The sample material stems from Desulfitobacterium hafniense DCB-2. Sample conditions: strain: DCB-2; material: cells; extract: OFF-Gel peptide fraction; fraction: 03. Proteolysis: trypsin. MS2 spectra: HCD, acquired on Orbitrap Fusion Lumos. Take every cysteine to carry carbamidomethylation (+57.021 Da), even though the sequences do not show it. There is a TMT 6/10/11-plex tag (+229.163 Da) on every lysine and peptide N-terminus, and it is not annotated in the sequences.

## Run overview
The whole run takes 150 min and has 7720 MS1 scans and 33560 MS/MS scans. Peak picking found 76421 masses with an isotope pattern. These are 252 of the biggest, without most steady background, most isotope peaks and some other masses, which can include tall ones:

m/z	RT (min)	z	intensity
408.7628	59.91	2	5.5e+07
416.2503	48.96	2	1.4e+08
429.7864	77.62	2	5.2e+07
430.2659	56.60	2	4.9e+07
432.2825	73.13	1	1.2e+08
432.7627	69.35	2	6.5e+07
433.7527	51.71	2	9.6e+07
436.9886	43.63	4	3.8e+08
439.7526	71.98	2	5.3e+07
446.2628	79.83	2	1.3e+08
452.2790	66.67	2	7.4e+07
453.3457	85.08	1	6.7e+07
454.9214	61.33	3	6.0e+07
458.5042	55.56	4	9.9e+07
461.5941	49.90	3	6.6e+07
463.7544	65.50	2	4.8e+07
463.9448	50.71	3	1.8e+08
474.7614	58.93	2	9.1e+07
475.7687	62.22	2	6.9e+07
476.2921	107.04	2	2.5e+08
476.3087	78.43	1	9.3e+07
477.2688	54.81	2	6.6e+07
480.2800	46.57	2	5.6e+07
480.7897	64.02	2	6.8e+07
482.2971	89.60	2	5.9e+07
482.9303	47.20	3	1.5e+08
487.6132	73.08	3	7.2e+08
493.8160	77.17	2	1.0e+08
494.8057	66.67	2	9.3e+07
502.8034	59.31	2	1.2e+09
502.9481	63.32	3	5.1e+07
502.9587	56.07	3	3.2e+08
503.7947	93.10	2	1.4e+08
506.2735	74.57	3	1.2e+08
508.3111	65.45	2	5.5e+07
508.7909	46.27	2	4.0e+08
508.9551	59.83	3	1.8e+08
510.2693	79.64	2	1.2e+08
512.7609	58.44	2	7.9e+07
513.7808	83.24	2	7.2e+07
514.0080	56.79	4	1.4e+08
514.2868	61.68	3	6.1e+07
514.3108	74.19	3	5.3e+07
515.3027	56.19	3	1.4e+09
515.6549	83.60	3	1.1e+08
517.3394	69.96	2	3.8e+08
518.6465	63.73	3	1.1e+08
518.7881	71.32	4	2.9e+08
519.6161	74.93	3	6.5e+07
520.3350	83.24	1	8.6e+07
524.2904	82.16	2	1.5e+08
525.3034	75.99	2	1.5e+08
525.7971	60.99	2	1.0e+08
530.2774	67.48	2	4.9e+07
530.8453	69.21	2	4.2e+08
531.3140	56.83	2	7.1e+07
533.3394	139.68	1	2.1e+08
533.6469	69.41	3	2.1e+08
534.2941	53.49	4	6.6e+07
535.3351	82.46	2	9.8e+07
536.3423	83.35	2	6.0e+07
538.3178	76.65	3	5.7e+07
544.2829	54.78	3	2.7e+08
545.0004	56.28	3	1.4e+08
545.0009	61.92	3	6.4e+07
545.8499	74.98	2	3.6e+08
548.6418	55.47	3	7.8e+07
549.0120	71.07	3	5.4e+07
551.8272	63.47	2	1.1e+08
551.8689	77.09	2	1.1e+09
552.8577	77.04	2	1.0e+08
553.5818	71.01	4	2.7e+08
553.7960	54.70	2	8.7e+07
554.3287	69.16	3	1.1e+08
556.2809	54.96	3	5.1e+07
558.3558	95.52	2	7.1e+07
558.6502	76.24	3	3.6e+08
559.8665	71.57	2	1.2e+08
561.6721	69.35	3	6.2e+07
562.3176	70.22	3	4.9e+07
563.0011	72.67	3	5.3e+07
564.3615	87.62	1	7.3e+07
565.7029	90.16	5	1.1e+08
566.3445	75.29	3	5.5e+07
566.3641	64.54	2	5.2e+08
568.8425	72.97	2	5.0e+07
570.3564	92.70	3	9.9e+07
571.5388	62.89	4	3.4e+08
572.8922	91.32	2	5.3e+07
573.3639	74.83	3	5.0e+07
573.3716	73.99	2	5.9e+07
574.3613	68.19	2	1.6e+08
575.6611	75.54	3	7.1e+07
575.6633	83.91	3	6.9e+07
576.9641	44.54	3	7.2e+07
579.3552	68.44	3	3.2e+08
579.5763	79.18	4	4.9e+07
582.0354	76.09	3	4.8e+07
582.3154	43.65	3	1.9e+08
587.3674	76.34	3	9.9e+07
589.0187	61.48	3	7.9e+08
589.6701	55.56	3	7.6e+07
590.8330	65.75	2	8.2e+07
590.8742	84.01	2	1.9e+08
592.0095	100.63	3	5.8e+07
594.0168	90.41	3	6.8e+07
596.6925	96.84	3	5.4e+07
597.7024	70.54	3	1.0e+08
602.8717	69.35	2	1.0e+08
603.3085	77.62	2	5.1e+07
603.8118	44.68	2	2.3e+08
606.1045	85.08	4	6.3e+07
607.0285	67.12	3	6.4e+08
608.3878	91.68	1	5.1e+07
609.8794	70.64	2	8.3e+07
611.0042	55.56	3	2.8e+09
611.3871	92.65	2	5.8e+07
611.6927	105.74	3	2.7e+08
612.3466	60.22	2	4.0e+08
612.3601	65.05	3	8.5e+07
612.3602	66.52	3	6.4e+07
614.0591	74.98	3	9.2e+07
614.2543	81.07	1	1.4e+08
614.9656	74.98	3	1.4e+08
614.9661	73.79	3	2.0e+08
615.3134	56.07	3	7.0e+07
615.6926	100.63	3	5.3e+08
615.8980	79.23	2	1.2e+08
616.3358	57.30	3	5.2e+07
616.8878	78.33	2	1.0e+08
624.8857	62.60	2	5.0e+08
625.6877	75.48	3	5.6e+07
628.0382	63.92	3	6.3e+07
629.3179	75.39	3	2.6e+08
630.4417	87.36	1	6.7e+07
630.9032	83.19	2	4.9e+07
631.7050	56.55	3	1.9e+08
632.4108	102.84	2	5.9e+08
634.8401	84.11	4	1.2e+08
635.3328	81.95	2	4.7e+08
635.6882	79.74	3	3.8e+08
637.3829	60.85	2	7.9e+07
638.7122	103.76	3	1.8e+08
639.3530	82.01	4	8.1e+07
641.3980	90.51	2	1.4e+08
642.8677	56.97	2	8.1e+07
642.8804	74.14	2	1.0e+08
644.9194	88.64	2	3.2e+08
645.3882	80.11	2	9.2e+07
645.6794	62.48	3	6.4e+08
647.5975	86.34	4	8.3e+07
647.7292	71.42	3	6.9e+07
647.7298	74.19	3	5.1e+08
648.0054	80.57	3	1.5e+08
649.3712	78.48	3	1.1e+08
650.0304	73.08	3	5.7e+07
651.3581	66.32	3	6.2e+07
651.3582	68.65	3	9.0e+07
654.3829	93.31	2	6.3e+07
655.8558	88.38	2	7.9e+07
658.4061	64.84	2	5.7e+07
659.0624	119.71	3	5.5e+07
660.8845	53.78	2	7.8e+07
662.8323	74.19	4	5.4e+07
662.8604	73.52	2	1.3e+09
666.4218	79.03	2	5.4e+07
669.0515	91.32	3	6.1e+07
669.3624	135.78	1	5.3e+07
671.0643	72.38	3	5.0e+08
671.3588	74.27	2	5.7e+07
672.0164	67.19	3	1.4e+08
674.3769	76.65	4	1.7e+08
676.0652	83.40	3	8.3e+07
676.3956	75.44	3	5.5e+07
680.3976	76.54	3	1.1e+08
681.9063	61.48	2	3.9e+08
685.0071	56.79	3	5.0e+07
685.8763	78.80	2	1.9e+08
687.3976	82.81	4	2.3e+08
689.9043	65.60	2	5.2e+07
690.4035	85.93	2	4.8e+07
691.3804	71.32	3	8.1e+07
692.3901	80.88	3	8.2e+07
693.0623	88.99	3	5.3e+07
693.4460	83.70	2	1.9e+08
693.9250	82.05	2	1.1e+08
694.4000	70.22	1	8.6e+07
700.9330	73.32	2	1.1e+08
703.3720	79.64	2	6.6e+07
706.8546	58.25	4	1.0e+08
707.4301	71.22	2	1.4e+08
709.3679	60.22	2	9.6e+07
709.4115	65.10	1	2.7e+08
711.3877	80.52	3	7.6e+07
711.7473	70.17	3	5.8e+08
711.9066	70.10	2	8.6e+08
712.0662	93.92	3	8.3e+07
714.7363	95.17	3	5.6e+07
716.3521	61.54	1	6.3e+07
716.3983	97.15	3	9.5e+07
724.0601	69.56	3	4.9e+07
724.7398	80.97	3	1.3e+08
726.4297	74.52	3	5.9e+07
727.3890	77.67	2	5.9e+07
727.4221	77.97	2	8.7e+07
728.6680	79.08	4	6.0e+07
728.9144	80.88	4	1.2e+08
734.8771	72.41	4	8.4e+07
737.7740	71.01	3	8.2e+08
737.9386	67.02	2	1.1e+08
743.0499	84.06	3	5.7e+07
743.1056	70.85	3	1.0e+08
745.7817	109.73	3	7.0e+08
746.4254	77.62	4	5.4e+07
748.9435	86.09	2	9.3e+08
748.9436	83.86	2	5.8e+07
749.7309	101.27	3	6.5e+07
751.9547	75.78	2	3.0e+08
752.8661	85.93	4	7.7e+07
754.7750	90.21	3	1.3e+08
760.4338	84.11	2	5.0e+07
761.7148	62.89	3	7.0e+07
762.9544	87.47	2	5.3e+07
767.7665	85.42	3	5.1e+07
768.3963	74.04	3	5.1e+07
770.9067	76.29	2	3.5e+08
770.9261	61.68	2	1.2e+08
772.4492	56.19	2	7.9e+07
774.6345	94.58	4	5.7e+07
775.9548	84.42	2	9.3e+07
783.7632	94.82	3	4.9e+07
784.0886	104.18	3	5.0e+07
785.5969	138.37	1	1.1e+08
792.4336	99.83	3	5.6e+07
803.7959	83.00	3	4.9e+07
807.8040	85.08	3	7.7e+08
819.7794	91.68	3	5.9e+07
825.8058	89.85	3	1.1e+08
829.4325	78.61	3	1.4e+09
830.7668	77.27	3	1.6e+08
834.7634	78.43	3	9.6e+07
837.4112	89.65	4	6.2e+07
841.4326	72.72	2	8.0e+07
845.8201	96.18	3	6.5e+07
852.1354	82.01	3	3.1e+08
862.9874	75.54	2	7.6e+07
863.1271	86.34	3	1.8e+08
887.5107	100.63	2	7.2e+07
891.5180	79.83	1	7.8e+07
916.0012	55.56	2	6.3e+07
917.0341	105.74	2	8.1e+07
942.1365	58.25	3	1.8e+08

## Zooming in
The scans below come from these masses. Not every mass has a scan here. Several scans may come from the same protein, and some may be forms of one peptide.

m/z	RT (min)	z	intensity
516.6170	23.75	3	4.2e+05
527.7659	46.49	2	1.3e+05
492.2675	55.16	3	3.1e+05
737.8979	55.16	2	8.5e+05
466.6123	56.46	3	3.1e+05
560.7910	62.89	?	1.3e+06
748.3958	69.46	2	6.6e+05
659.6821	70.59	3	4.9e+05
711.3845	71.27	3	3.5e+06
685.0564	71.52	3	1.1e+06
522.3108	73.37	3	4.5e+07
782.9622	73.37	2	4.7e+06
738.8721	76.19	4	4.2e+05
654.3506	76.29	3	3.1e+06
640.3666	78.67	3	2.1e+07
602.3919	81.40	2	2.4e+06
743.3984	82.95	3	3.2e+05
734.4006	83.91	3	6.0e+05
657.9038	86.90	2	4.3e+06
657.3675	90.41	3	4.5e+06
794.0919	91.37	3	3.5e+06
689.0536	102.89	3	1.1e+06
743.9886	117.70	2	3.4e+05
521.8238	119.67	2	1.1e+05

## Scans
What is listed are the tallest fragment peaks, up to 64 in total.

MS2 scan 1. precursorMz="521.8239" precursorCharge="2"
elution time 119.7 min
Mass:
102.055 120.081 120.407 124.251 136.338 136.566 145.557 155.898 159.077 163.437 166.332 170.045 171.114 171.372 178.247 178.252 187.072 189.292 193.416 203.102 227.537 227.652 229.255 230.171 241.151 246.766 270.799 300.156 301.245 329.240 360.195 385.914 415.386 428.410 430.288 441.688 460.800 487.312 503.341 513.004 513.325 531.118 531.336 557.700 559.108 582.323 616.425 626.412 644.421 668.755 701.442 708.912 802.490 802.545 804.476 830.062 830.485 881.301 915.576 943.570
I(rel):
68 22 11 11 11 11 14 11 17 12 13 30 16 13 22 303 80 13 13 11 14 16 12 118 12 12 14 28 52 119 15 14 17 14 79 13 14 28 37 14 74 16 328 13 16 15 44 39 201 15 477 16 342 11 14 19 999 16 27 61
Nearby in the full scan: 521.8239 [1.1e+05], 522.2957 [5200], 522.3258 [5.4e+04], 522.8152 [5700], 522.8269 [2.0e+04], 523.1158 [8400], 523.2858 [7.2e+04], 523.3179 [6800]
Ions assigned: none made
Likeliest peptide: unassigned

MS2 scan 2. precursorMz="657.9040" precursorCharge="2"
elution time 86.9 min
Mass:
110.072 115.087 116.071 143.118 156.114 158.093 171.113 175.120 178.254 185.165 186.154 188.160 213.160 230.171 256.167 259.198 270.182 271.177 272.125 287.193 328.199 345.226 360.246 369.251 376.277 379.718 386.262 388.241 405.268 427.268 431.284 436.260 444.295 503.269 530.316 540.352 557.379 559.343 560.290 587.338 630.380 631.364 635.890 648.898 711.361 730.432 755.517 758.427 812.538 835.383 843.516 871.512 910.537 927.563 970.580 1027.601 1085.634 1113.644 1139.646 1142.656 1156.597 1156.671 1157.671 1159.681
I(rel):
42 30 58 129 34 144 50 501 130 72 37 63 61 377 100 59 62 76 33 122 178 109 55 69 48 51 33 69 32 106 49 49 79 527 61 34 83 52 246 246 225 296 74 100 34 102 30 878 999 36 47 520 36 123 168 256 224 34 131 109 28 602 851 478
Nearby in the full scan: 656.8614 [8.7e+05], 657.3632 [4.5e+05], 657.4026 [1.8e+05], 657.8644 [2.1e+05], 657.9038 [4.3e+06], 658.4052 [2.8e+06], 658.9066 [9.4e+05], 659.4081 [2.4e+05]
Ions assigned: 143.118 (GI-CO internal); 158.093 (y1-NH3); 171.113 (GI internal); 175.120 (y1); 185.165 (VL-CO internal); 213.160 (VL internal); 230.171 (whole tag); 256.167 (GVV internal); 259.198 (a1); 270.182 (LVG internal); 271.177 (y2-NH3); 272.125 (DGV internal); 287.193 (b1); 328.199 (y3-NH3); 345.226 (y3); 360.246 (a2); 369.251 (GVVL internal); 388.241 (b2); 427.268 (y4-NH3); 444.295 (y4); 503.269 (b3); 540.352 (y5-NH3); 557.379 (y5); 560.290 (b4); 648.898 (prec-H2O 2+); 730.432 (a6); 755.517 (y7); 758.427 (b6); 812.538 (y8); 843.516 (a7); 871.512 (b7); 910.537 (y9-NH3); 927.563 (y9); 970.580 (b8); 1027.601 (b9)
Likeliest peptide: GTDGVVLVGIR (0.99)
From: Bifunctional protein PyrR (pyrR, B8FT14)

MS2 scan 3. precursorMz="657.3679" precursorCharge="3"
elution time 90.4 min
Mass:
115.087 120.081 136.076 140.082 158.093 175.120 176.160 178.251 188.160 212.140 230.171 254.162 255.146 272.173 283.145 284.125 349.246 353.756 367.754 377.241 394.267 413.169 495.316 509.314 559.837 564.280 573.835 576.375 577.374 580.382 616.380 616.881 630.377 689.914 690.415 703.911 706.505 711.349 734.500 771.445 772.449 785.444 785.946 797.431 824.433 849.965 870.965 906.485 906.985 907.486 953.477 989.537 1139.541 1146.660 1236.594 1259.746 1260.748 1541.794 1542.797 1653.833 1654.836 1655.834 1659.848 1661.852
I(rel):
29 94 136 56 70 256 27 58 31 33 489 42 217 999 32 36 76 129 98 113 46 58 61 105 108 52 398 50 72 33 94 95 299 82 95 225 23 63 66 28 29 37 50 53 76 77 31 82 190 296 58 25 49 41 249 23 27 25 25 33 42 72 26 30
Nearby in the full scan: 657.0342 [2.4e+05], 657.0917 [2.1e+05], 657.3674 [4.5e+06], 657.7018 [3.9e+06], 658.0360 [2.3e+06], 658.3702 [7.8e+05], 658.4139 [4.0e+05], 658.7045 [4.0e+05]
Ions assigned: 120.081 (imm. F); 136.076 (imm. Y); 158.093 (y1-NH3); 175.120 (y1); 230.171 (whole tag); 254.162 (y2-H2O); 255.146 (y2-NH3); 272.173 (y2); 284.125 (PGE internal); 349.246 (a1); 367.754 (b2 2+); 377.241 (b1); 413.169 (PGEE internal); 509.314 (b5 2+); 564.280 (y4); 573.835 (b6 2+); 630.377 (b7 2+); 703.911 (b8 2+); 706.505 (a2); 711.349 (y5); 734.500 (b2); 785.444 (b9 2+); 785.946 (b9 2+ 13C); 797.431 (y11 2+); 824.433 (y6); 849.965 (b10 2+); 953.477 (y7); 1139.541 (y9); 1146.660 (b6); 1236.594 (y10); 1259.746 (b7); 1260.748 (b7 13C)
Likeliest peptide: FKPGEELFYEPR (0.99)
From: ATP-dependent helicase/deoxyribonuclease subunit B (addB, B8FXD8)

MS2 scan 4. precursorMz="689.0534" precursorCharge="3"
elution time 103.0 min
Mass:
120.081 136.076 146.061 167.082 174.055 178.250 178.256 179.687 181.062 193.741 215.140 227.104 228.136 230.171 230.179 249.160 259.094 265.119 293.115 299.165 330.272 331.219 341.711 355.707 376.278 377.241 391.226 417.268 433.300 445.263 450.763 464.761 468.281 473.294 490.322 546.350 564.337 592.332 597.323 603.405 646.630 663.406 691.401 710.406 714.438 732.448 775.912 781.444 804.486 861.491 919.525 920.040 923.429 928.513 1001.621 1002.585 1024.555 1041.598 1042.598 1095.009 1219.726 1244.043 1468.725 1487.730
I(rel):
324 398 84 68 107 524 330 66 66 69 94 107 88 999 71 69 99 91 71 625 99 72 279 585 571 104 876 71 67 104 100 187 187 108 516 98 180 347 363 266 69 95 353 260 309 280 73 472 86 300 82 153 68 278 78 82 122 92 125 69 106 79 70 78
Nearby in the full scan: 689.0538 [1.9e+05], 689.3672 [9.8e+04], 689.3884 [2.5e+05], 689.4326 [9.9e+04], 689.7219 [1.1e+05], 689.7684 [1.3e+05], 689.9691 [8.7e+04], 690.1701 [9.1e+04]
Ions assigned: 120.081 (imm. F); 136.076 (imm. Y); 228.136 (LN internal); 230.171 (whole tag); 259.094 (EE internal); 265.119 (YE-CO internal); 293.115 (YE internal); 299.165 (b3 2+); 331.219 (b1); 355.707 (b4 2+); 376.278 (y1); 391.226 (b5 2+); 464.761 (b6 2+); 468.281 (b2); 473.294 (y2-NH3); 490.322 (y2); 597.323 (b3); 603.405 (y3); 710.406 (b4); 714.438 (y4-H2O); 732.448 (y4); 781.444 (b5); 861.491 (y5); 928.513 (b6); 1024.555 (y6); 1041.598 (b7)
Likeliest peptide: THELAFLYEELNK (0.99)
From: ATP-dependent helicase/deoxyribonuclease subunit B (addB, B8FXD8)

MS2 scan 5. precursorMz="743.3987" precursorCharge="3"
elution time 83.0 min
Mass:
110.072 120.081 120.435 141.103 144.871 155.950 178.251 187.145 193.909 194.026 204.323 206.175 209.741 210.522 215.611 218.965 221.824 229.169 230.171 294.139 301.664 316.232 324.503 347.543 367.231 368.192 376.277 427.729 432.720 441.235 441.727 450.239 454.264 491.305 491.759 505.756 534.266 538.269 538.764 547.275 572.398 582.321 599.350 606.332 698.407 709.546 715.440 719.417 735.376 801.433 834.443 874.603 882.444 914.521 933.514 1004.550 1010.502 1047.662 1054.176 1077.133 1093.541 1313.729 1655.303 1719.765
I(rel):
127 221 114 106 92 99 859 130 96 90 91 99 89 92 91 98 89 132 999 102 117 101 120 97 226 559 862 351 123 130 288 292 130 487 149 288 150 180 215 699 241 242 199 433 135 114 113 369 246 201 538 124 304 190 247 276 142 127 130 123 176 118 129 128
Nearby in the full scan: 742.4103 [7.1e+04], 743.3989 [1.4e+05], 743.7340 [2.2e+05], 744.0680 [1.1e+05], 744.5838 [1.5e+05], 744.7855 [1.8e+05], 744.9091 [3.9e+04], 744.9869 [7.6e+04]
Ions assigned: 110.072 (imm. H); 120.081 (imm. F); 230.171 (whole tag); 367.231 (b1); 368.192 (b4 2+); 376.277 (y1); 432.720 (b5-H2O 2+); 441.727 (b5 2+); 454.264 (b2); 491.305 (y2); 505.756 (b6 2+); 547.275 (b7-H2O 2+); 582.321 (b3); 606.332 (y3); 719.417 (y4); 735.376 (b4); 834.443 (y5); 882.444 (b5); 933.514 (y6); 1004.550 (y7); 1010.502 (b6); 1093.541 (b7-H2O)
Likeliest peptide: HSQH(+15.99)FQTIAVDIDDK (0.90)
From: NAD-dependent epimerase/dehydratase (Dhaf_4463, B8FVR4)

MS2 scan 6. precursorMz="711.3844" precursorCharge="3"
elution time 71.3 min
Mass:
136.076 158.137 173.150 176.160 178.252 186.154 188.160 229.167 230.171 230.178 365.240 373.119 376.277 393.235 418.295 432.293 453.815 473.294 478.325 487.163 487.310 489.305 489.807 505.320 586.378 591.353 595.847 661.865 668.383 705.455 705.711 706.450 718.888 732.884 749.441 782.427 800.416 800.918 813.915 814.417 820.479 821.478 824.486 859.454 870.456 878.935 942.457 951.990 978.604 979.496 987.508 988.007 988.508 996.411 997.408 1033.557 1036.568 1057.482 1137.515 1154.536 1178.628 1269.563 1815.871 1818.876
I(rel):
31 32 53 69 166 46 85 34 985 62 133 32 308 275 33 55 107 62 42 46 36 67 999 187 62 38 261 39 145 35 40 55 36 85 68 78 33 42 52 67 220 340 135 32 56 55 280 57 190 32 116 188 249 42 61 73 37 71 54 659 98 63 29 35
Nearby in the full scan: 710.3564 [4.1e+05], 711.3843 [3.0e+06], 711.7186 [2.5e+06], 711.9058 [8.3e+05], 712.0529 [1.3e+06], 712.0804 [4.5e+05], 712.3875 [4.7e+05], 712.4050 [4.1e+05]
Ions assigned: 136.076 (imm. Y); 230.171 (whole tag); 365.240 (a1); 373.119 (PDC internal); 376.277 (y1); 393.235 (b1); 432.293 (b3 2+); 473.294 (KD internal); 478.325 (a2); 487.163 (PDCN internal); 487.310 (y2-H2O); 489.807 (b4 2+); 505.320 (y2); 586.378 (IKD internal); 595.847 (b6 2+); 668.383 (y3); 705.711 (prec-NH3 3+); 732.884 (b8 2+); 782.427 (y4); 813.915 (y9 2+); 814.417 (b9 2+); 870.456 (y10 2+); 878.935 (b10 2+); 942.457 (y5); 978.604 (b4); 1057.482 (y6); 1137.515 (y7-NH3); 1154.536 (y7); 1269.563 (y8)
Likeliest peptide: YIKDPDCNYEK (0.99)
From: UspA domain protein (Dhaf_1164, B8G108)

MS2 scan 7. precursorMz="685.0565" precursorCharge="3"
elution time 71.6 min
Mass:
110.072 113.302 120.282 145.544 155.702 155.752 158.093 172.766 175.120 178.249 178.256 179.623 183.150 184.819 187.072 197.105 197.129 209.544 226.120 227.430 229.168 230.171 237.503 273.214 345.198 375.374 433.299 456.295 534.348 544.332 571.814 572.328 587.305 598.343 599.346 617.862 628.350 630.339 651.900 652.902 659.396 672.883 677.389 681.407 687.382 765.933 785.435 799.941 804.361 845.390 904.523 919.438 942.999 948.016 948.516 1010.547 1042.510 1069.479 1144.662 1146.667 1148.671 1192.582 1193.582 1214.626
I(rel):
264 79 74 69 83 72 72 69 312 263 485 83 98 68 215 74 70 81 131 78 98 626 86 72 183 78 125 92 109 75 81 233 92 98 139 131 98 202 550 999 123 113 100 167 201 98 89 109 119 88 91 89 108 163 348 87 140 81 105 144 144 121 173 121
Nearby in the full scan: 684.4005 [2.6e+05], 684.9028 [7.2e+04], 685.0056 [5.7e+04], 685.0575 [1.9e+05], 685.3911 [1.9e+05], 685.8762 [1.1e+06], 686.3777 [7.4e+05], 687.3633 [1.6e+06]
Ions assigned: 158.093 (y1-NH3); 175.120 (y1); 230.171 (whole tag); 345.198 (b1); 456.295 (y4); 587.305 (b3); 630.339 (b7 2+); 681.407 (y6); 845.390 (b5)
Likeliest peptide: DQNEEGKLPQPLAR (0.90)
From: ATP-dependent helicase/deoxyribonuclease subunit B (addB, B8FXD8)

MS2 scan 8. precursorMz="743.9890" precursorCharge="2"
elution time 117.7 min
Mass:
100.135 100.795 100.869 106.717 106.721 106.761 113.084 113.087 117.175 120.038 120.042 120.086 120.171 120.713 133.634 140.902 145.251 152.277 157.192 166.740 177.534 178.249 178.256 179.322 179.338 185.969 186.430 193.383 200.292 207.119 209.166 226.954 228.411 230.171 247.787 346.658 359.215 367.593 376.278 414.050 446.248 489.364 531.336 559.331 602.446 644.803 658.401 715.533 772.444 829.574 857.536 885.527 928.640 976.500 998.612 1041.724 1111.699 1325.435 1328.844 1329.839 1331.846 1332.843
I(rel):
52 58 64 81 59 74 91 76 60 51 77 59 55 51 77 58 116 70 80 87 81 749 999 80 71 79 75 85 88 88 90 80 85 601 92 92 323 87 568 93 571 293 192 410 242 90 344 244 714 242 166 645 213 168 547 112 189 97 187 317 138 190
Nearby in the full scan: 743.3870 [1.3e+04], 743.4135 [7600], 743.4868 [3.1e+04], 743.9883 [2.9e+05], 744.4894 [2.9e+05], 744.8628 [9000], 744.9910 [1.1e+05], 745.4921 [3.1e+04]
Ions assigned: 230.171 (whole tag); 359.215 (b1); 376.278 (y1); 446.248 (b2); 489.364 (y2); 531.336 (a3); 559.331 (b3); 602.446 (y3); 658.401 (b4); 715.533 (y4); 772.444 (b5); 829.574 (y5); 857.536 (a6); 885.527 (b6); 928.640 (y6); 998.612 (b7); 1041.724 (y7); 1111.699 (b8)
Likeliest peptide: ESIVNLLLK (0.99)
From: UspA domain protein (Dhaf_1164, B8G108)

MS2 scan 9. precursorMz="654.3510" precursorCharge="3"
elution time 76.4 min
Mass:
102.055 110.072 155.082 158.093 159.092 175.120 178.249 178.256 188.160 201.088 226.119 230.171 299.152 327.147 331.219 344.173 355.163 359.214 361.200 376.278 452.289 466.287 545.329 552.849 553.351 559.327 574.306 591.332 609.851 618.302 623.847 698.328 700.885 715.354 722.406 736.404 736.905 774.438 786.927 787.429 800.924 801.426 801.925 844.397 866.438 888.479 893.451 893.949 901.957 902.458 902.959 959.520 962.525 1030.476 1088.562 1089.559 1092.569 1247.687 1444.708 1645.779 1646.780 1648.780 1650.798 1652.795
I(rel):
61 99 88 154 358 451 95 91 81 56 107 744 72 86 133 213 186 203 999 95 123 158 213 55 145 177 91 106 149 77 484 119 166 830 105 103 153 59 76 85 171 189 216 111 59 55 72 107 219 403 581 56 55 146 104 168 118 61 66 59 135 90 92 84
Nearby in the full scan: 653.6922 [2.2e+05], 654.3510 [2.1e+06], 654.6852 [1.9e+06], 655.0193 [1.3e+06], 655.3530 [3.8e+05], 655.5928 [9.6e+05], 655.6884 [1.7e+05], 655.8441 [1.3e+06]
Ions assigned: 102.055 (imm. E); 155.082 (PG internal); 158.093 (y1-NH3); 159.092 (imm. W); 175.120 (y1); 201.088 (AE internal); 226.119 (PGA internal); 230.171 (whole tag); 331.219 (a1); 344.173 (y2-NH3); 355.163 (EPGA internal); 359.214 (b1); 361.200 (y2); 466.287 (b4 2+); 559.327 (b5 2+); 574.306 (b3); 618.302 (y5); 623.847 (b6 2+); 698.328 (y6-NH3); 700.885 (b8 2+); 715.354 (y6); 736.404 (b9 2+); 736.905 (b9 2+ 13C); 787.429 (NKWE internal); 800.924 (b10 2+); 801.426 (b10 2+ 13C); 801.925 (y11 2+); 844.397 (y7); 1030.476 (y8)
Likeliest peptide: ETNKWEPGAEWR (0.99)
From: 4Fe-4S ferredoxin iron-sulfur binding domain protein (Dhaf_3360, B8G2M8)

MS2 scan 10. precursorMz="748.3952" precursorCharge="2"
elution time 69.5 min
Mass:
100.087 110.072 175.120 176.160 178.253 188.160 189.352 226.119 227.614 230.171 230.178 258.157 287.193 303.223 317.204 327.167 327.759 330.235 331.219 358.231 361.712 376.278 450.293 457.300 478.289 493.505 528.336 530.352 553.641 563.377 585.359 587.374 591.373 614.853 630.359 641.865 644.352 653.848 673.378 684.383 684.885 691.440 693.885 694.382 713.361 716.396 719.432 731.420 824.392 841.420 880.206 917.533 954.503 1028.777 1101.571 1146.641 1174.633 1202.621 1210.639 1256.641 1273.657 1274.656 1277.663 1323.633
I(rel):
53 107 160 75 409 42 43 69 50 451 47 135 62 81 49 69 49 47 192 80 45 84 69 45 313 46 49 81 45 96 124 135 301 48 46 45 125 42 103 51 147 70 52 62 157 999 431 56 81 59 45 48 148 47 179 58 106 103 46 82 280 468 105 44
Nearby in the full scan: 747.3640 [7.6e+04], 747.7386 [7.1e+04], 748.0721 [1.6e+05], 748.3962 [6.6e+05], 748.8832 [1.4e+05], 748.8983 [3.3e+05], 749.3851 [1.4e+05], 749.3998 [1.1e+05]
Ions assigned: 175.120 (y1); 230.171 (whole tag); 258.157 (y2-CH4SO); 303.223 (a1); 327.167 (QPT internal); 331.219 (b1); 450.293 (a2); 478.289 (b2); 563.377 (a3); 591.373 (b3); 691.440 (a4); 713.361 (y6-CH4SO); 716.396 (prec-CH4SO 2+); 719.432 (b4); 841.420 (y7-CH4SO); 917.533 (b6); 954.503 (y8-CH4SO); 1101.571 (y9-CH4SO); 1146.641 (a8); 1174.633 (b8)
Likeliest peptide: TFIQPTQEM(+15.99)R (0.99)
From: Amidophosphoribosyltransferase (purF, B8FP02)

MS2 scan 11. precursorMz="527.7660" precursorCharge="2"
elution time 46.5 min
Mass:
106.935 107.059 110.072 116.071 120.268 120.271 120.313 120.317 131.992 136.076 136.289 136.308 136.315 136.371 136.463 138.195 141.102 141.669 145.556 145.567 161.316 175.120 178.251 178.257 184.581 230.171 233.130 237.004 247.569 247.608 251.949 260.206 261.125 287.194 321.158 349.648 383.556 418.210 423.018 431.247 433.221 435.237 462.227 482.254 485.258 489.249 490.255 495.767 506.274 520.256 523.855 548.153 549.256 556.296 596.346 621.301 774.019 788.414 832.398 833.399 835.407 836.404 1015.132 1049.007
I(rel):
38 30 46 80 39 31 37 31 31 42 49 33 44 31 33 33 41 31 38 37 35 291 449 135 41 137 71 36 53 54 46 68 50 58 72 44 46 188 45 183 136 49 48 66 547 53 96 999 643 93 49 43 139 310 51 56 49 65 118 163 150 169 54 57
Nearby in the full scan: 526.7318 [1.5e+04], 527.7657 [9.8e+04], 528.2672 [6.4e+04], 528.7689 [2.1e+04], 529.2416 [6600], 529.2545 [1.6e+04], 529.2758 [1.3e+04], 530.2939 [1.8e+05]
Ions assigned: 136.076 (imm. Y); 175.120 (y1); 230.171 (whole tag); 287.194 (b1); 321.158 (y2-NH3); 418.210 (y3-NH3); 435.237 (y3); 485.258 (b3-CH4SO); 489.249 (y4-NH3); 495.767 (prec-CH4SO 2+); 506.274 (y4); 549.256 (b3); 556.296 (b4-CH4SO); 621.301 (y5)
Likeliest peptide: GM(+15.99)DAPYR (0.98)
From: Uncharacterized protein (Dhaf_4438, B8FVP1)

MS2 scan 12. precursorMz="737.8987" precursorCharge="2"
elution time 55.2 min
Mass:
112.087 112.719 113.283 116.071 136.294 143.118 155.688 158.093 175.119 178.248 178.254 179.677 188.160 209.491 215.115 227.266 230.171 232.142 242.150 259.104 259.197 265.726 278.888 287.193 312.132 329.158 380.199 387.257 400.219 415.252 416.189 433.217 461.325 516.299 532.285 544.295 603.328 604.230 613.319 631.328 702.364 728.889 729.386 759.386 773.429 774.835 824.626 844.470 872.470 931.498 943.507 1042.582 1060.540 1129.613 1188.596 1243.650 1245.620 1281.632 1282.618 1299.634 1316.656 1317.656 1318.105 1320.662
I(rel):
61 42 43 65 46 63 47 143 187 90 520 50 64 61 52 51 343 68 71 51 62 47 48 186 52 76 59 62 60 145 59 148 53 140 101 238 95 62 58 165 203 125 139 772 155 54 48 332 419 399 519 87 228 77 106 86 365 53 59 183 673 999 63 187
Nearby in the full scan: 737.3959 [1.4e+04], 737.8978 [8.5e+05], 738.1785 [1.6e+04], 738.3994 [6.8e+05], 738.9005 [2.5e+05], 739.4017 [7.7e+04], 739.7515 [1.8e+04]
Ions assigned: 112.087 (imm. R-NH3); 158.093 (y1-NH3); 175.119 (y1); 215.115 (y2-NH3); 230.171 (whole tag); 232.142 (y2); 242.150 (AGI internal); 259.104 (SNG internal); 259.197 (a1); 287.193 (b1); 329.158 (y3-NH3); 387.257 (a2); 415.252 (b2); 416.189 (y4-NH3); 433.217 (y4); 516.299 (a3); 532.285 (y5); 544.295 (b3); 603.328 (y6); 613.319 (b4-H2O); 631.328 (b4); 702.364 (b5); 728.889 (prec-H2O 2+); 729.386 (prec-NH3 2+); 759.386 (b6); 773.429 (y8); 844.470 (y9); 872.470 (b7); 931.498 (y10); 943.507 (b8); 1042.582 (b9); 1060.540 (y11); 1129.613 (b10); 1188.596 (y12); 1243.650 (b11)
Likeliest peptide: GQESAGIAVSNGR (0.99)
From: Amidophosphoribosyltransferase (purF, B8FP02)

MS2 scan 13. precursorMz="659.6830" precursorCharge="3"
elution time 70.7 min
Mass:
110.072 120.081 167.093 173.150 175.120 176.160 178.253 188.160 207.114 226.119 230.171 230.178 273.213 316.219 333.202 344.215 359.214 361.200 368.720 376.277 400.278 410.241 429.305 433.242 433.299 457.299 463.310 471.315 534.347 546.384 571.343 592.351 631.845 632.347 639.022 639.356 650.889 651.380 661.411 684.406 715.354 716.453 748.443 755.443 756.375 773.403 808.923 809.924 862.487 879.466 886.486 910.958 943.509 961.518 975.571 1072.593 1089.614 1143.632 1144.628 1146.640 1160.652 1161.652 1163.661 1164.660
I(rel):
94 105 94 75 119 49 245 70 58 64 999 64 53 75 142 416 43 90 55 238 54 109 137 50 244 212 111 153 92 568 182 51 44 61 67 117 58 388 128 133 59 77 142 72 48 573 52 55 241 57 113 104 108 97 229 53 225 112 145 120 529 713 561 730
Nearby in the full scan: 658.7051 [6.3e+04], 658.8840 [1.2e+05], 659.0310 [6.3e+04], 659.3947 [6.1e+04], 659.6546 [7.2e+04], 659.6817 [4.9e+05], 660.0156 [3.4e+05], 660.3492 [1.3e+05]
Ions assigned: none made
Likeliest peptide: unassigned

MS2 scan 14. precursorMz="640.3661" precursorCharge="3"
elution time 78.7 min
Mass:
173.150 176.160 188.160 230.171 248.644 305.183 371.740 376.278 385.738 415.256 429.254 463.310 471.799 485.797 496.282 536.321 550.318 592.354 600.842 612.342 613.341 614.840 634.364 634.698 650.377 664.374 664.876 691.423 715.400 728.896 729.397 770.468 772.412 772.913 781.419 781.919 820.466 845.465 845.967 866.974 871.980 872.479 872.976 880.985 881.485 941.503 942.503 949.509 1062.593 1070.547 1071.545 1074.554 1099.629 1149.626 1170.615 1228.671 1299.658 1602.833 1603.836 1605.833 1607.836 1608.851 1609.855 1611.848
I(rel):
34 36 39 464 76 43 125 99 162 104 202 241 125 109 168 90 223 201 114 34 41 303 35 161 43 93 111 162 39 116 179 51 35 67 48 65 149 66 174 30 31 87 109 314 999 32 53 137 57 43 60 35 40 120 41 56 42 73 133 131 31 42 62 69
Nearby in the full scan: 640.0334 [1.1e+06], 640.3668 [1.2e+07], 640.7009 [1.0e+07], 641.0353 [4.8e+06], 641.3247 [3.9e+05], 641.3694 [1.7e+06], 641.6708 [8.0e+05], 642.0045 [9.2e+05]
Ions assigned: 230.171 (whole tag); 376.278 (y1); 463.310 (y2); 550.318 (b8 2+); 592.354 (y3); 614.840 (b9 2+); 634.364 (prec-H2O 3+); 634.698 (prec-NH3 3+); 664.374 (b10 2+); 664.876 (b10 2+ 13C); 691.423 (y4); 728.896 (b11 2+); 729.397 (b11 2+ 13C); 772.412 (b12 2+); 820.466 (y5); 1099.629 (b8); 1228.671 (b9)
Likeliest peptide: GLRNGSEREVQ(+0.98)SK (0.50)
From: Transcriptional repressor NrdR (nrdR, B8G0R5), if the peptide is right

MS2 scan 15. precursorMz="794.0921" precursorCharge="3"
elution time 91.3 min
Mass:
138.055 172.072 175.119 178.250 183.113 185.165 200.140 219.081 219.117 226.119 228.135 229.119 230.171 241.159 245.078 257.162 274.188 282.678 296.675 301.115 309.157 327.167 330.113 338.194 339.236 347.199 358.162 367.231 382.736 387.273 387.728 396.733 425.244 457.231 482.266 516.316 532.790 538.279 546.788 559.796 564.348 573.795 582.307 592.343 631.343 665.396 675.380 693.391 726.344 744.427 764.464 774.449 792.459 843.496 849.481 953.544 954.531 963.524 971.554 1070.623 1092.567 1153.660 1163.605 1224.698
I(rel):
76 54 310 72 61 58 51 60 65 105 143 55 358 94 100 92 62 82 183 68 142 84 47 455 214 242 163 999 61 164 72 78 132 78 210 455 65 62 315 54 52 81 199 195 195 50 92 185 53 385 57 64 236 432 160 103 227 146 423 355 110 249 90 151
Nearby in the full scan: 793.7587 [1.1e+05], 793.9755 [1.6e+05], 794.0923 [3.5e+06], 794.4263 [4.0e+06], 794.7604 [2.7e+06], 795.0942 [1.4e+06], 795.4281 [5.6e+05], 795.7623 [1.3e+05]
Ions assigned: 172.072 (GN internal); 175.119 (y1); 200.140 (VQ-CO internal); 219.081 (AM(+15.99) internal); 226.119 (PQ internal); 228.135 (VQ internal); 229.119 (ID internal); 230.171 (whole tag); 245.078 (DE internal); 257.162 (y2-NH3); 274.188 (y2); 296.675 (b3 2+); 301.115 (GNE internal); 309.157 (PQT-H2O internal); 327.167 (PQT internal); 338.194 (b4-H2O 2+); 339.236 (a1); 347.199 (b4 2+); 358.162 (IDE internal); 367.231 (b1); 387.273 (y3); 387.728 (b5-H2O 2+); 396.733 (b5 2+); 425.244 (b6 2+); 457.231 (VIDE internal); 482.266 (b7 2+); 516.316 (y4); 538.279 (b8-NH3 2+); 546.788 (b8 2+); 564.348 (a3); 573.795 (b9-NH3 2+); 582.307 (b9 2+); 592.343 (b3); 631.343 (y5); 665.396 (a4); 675.380 (b4-H2O); 693.391 (b4); 744.427 (y6); 764.464 (a5); 774.449 (b5-H2O); 792.459 (b5); 843.496 (y7); 849.481 (b6); 953.544 (y8-H2O); 954.531 (y8-NH3); 963.524 (b7); 971.554 (y8); 1070.623 (y9); 1092.567 (b8); 1153.660 (y10-CH4SO); 1163.605 (b9); 1224.698 (y11-CH4SO)
Likeliest peptide: HPQTVGNEAM(+15.99)VQVIDELVR (0.99)
From: Diadenylate cyclase (dacA, B8FX09)

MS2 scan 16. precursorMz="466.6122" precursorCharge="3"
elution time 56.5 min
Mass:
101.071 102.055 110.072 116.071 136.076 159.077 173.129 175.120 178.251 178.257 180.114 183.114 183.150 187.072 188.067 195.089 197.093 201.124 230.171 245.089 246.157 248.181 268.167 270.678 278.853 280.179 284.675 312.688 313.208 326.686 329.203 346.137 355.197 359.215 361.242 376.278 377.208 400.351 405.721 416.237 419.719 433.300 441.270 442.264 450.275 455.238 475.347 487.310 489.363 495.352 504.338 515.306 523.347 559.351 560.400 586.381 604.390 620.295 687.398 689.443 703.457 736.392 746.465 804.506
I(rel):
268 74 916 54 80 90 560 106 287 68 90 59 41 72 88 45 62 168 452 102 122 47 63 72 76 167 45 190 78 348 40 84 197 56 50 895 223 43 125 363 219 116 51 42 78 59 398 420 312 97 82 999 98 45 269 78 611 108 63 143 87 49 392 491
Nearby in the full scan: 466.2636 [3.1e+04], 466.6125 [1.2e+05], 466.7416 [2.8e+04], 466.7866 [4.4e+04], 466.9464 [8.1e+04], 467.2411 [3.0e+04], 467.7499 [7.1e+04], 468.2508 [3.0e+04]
Ions assigned: 102.055 (imm. E); 110.072 (imm. H); 159.077 (GE-CO internal); 187.072 (GE internal); 195.089 (HG internal); 230.171 (whole tag); 326.686 (b4 2+); 355.197 (b5 2+); 359.215 (b1); 376.278 (y1); 416.237 (b2); 419.719 (b6 2+); 442.264 (y6 2+); 455.238 (b7 2+); 487.310 (a3); 489.363 (y2); 515.306 (b3); 560.400 (y3); 689.443 (y4); 746.465 (y5)
Likeliest peptide: EGVHGEALK (0.99)
From: Protein-glutamate methylesterase/protein-glutamine glutaminase (cheB, Q24T61)

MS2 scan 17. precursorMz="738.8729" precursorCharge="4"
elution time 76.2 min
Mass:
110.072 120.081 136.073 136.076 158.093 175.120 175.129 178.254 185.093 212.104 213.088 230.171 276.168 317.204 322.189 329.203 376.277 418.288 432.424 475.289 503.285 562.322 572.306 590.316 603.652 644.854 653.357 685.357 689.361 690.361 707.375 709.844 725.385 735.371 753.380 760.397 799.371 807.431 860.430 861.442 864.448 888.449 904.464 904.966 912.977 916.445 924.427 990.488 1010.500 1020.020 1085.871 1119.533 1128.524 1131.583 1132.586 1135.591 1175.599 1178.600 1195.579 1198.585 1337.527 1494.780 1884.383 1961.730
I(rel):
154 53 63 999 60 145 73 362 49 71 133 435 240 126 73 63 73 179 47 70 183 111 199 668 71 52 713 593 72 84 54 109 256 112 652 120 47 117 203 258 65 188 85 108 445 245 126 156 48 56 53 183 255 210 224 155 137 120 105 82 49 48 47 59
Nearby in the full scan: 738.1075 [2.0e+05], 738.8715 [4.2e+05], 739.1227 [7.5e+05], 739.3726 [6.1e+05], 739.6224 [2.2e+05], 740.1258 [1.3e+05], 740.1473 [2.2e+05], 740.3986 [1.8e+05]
Ions assigned: 110.072 (imm. H); 136.076 (imm. Y); 158.093 (y1-NH3); 175.120 (y1); 185.093 (PD-CO internal); 212.104 (PN internal); 213.088 (PD internal); 230.171 (whole tag); 276.168 (y2); 317.204 (b1); 475.289 (a2); 503.285 (b2); 562.322 (a3); 572.306 (b3-H2O); 590.316 (b3); 689.361 (y6); 725.385 (a4); 735.371 (b4-H2O); 753.380 (b4); 760.397 (y7); 807.431 (y12 2+); 861.442 (y8); 864.448 (y13 2+); 888.449 (a5); 904.464 (y14-NH3 2+); 904.966 (y14-NH3 2+ 13C); 912.977 (y14 2+); 916.445 (b5); 990.488 (y9); 1010.500 (y16-NH3 2+); 1119.533 (y10); 1128.524 (b7)
Likeliest peptide: SWSYYPDPNHKEETAGLNETR (0.99)
From: ATP-dependent helicase/deoxyribonuclease subunit B (addB, B8FXD8)

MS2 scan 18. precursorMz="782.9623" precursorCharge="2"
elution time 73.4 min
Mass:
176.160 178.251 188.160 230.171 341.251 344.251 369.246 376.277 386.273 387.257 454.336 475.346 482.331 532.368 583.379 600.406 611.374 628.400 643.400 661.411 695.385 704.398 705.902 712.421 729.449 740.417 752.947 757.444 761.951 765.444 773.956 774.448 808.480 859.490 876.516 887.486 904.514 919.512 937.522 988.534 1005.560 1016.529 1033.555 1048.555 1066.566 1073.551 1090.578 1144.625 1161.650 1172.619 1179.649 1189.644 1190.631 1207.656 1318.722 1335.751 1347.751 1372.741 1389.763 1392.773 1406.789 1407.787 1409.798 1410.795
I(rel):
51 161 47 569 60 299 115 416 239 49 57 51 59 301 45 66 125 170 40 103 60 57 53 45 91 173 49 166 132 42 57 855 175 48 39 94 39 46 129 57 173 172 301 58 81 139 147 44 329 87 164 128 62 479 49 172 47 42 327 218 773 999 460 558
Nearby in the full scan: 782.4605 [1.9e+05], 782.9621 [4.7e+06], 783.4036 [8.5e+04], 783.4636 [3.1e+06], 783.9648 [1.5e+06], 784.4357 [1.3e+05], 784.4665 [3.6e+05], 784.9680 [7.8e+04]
Ions assigned: 230.171 (whole tag); 376.277 (y1); 386.273 (b1); 475.346 (y2); 482.331 (b2-NH3); 532.368 (y3); 600.406 (a3); 611.374 (b3-NH3); 628.400 (b3); 643.400 (y4-H2O); 661.411 (y4); 729.449 (a4); 740.417 (b4-NH3); 757.444 (b4); 773.956 (prec-H2O 2+); 774.448 (prec-NH3 2+); 808.480 (y5); 876.516 (a5); 887.486 (b5-NH3); 904.514 (b5); 919.512 (y6-H2O); 937.522 (y6); 1005.560 (a6); 1016.529 (b6-NH3); 1033.555 (b6); 1048.555 (y7-H2O); 1066.566 (y7); 1073.551 (b7-NH3); 1090.578 (b7); 1161.650 (y8-H2O); 1172.619 (b8-NH3); 1179.649 (y8); 1189.644 (b8)
Likeliest peptide: RIEEFEGVK (0.99)
From: Bifunctional protein PyrR (pyrR, B8FT14)

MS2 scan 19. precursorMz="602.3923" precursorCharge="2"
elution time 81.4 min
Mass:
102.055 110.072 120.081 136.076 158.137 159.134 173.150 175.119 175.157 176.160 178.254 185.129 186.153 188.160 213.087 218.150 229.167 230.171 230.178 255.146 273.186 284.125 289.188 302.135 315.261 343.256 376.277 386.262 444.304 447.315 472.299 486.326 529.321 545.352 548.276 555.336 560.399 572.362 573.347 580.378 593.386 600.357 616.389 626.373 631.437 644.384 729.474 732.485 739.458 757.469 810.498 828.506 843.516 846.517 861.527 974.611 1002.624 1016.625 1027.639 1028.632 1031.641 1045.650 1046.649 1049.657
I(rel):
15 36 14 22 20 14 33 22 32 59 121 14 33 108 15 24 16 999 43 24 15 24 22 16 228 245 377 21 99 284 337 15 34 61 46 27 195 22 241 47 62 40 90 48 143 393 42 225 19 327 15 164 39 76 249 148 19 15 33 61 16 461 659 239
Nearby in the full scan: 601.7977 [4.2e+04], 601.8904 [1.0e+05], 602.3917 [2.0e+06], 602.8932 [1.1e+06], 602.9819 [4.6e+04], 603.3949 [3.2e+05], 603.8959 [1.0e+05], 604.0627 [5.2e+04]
Ions assigned: 102.055 (imm. E); 185.129 (AL internal); 230.171 (whole tag); 284.125 (ETA-H2O internal); 302.135 (ETA internal); 315.261 (a1); 343.256 (b1); 376.277 (y1); 444.304 (a2); 447.315 (y2); 472.299 (b2); 545.352 (a3); 555.336 (b3-H2O); 560.399 (y3); 573.347 (b3); 593.386 (prec-H2O 2+); 616.389 (a4); 626.373 (b4-H2O); 631.437 (y4); 644.384 (b4); 729.474 (a5); 732.485 (y5); 739.458 (b5-H2O); 757.469 (b5); 810.498 (b6-H2O); 828.506 (b6); 843.516 (y6-H2O); 861.527 (y6)
Likeliest peptide: LETALAK (0.99)
From: Tryptophan synthase alpha chain (trpA, B8FVH7)

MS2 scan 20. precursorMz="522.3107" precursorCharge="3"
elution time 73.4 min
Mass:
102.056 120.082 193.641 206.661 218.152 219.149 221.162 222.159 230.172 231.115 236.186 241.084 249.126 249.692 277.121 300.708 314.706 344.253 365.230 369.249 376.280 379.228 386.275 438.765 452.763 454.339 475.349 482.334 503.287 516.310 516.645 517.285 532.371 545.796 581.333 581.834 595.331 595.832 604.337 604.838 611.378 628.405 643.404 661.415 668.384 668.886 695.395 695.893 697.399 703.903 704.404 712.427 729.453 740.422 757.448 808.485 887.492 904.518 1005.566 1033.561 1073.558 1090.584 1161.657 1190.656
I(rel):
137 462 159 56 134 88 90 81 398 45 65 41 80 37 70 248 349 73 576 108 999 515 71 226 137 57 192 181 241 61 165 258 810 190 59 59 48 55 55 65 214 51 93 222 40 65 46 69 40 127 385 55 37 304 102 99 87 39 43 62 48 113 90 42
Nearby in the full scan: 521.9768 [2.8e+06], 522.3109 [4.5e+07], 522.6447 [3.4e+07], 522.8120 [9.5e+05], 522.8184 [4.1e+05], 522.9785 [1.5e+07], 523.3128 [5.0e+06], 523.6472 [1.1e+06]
Same neutral mass as scan 18, in a different charge state and at about the same time. The peaks in common include that scan's b5, b6, b7, y1, y2, y3, y4 and y5.
Ions assigned: 102.056 (imm. E); 120.082 (imm. F); 193.641 (b1 2+); 230.172 (whole tag); 249.126 (EF-CO internal); 277.121 (EF internal); 314.706 (b3 2+); 376.280 (y1); 379.228 (b4 2+); 386.275 (b1); 452.763 (b5 2+); 475.349 (y2); 482.334 (b2-NH3); 516.310 (prec-H2O 3+); 517.285 (b6 2+); 532.371 (y3); 545.796 (b7 2+); 581.333 (y8-H2O 2+); 581.834 (y8-H2O 2+ 13C); 595.331 (b8 2+); 595.832 (b8 2+ 13C); 611.378 (b3-NH3); 628.405 (b3); 643.404 (y4-H2O); 661.415 (y4); 729.453 (a4); 740.422 (b4-NH3); 757.448 (b4); 808.485 (y5); 887.492 (b5-NH3); 904.518 (b5); 1005.566 (a6); 1033.561 (b6); 1073.558 (b7-NH3); 1090.584 (b7); 1161.657 (y8-H2O)
Likeliest peptide: RIEEFEGVK (0.99)
From: Bifunctional protein PyrR (pyrR, B8FT14)

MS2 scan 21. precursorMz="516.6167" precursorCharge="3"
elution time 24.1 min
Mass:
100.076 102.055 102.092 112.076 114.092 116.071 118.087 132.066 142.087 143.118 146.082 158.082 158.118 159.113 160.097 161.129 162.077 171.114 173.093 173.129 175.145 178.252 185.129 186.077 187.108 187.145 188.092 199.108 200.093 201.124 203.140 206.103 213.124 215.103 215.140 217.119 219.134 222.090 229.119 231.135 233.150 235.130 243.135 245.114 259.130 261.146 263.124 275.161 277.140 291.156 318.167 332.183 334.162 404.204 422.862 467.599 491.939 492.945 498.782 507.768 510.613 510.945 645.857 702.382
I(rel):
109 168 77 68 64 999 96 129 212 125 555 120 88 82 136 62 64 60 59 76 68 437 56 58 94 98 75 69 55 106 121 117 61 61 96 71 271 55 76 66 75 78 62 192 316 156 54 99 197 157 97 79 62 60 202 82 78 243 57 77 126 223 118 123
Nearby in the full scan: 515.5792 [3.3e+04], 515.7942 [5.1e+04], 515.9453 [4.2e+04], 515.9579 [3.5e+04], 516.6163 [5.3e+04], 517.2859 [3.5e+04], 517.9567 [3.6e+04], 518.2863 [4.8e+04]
Ions assigned: none made
Likeliest peptide: unassigned

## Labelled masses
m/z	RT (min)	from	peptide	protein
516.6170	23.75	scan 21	unknown	-
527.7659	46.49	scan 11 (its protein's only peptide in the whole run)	GM(+15.99)DAPYR	Uncharacterized protein (B8FVP1) (rests on one peptide)
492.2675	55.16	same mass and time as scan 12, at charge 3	GQESAGIAVSNGR	purF
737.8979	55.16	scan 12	GQESAGIAVSNGR	purF
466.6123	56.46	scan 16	EGVHGEALK	cheB
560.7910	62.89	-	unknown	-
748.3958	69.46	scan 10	TFIQPTQEM(+15.99)R	purF
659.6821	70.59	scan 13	unknown	-
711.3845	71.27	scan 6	YIKDPDCNYEK	UspA domain protein (B8G108)
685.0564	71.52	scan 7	DQNEEGKLPQPLAR	addB
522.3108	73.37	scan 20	RIEEFEGVK	pyrR
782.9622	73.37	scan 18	RIEEFEGVK	pyrR
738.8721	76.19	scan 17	SWSYYPDPNHKEETAGLNETR	addB
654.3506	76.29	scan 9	ETNKWEPGAEWR	4Fe-4S ferredoxin iron-sulfur binding domain protein (B8G2M8)
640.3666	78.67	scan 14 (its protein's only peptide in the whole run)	GLRNGSEREVQ(+0.98)SK (only a guess)	nrdR, if the peptide is right (rests on one peptide)
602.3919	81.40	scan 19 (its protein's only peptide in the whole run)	LETALAK	trpA (rests on one peptide)
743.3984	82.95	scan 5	HSQH(+15.99)FQTIAVDIDDK	NAD-dependent epimerase/dehydratase (B8FVR4)
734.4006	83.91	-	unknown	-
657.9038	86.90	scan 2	GTDGVVLVGIR	pyrR
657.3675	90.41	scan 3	FKPGEELFYEPR	addB
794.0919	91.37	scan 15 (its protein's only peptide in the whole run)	HPQTVGNEAM(+15.99)VQVIDELVR	dacA (rests on one peptide)
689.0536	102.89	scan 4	THELAFLYEELNK	addB
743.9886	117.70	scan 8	ESIVNLLLK	UspA domain protein (B8G108)
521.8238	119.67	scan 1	unknown	-

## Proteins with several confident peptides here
- Scans 2, 18 and 20: 2 peptides of Bifunctional protein PyrR (pyrR, B8FT14). These scans cover residues 32-42 and 55-63 of its 183 residues.
- Scans 3, 4, 7 and 17: 4 peptides of ATP-dependent helicase/deoxyribonuclease subunit B (addB, B8FXD8). These scans cover residues 152-164, 239-250, 441-461 and 753-766 of its 1218 residues.
- Scans 6 and 8: 2 peptides of UspA domain protein (Dhaf_1164, B8G108). These scans cover residues 118-126 and 141-151 of its 227 residues.
- Scans 10 and 12: 2 peptides of Amidophosphoribosyltransferase (purF, B8FP02). These scans cover residues 40-52 and 326-335 of its 472 residues.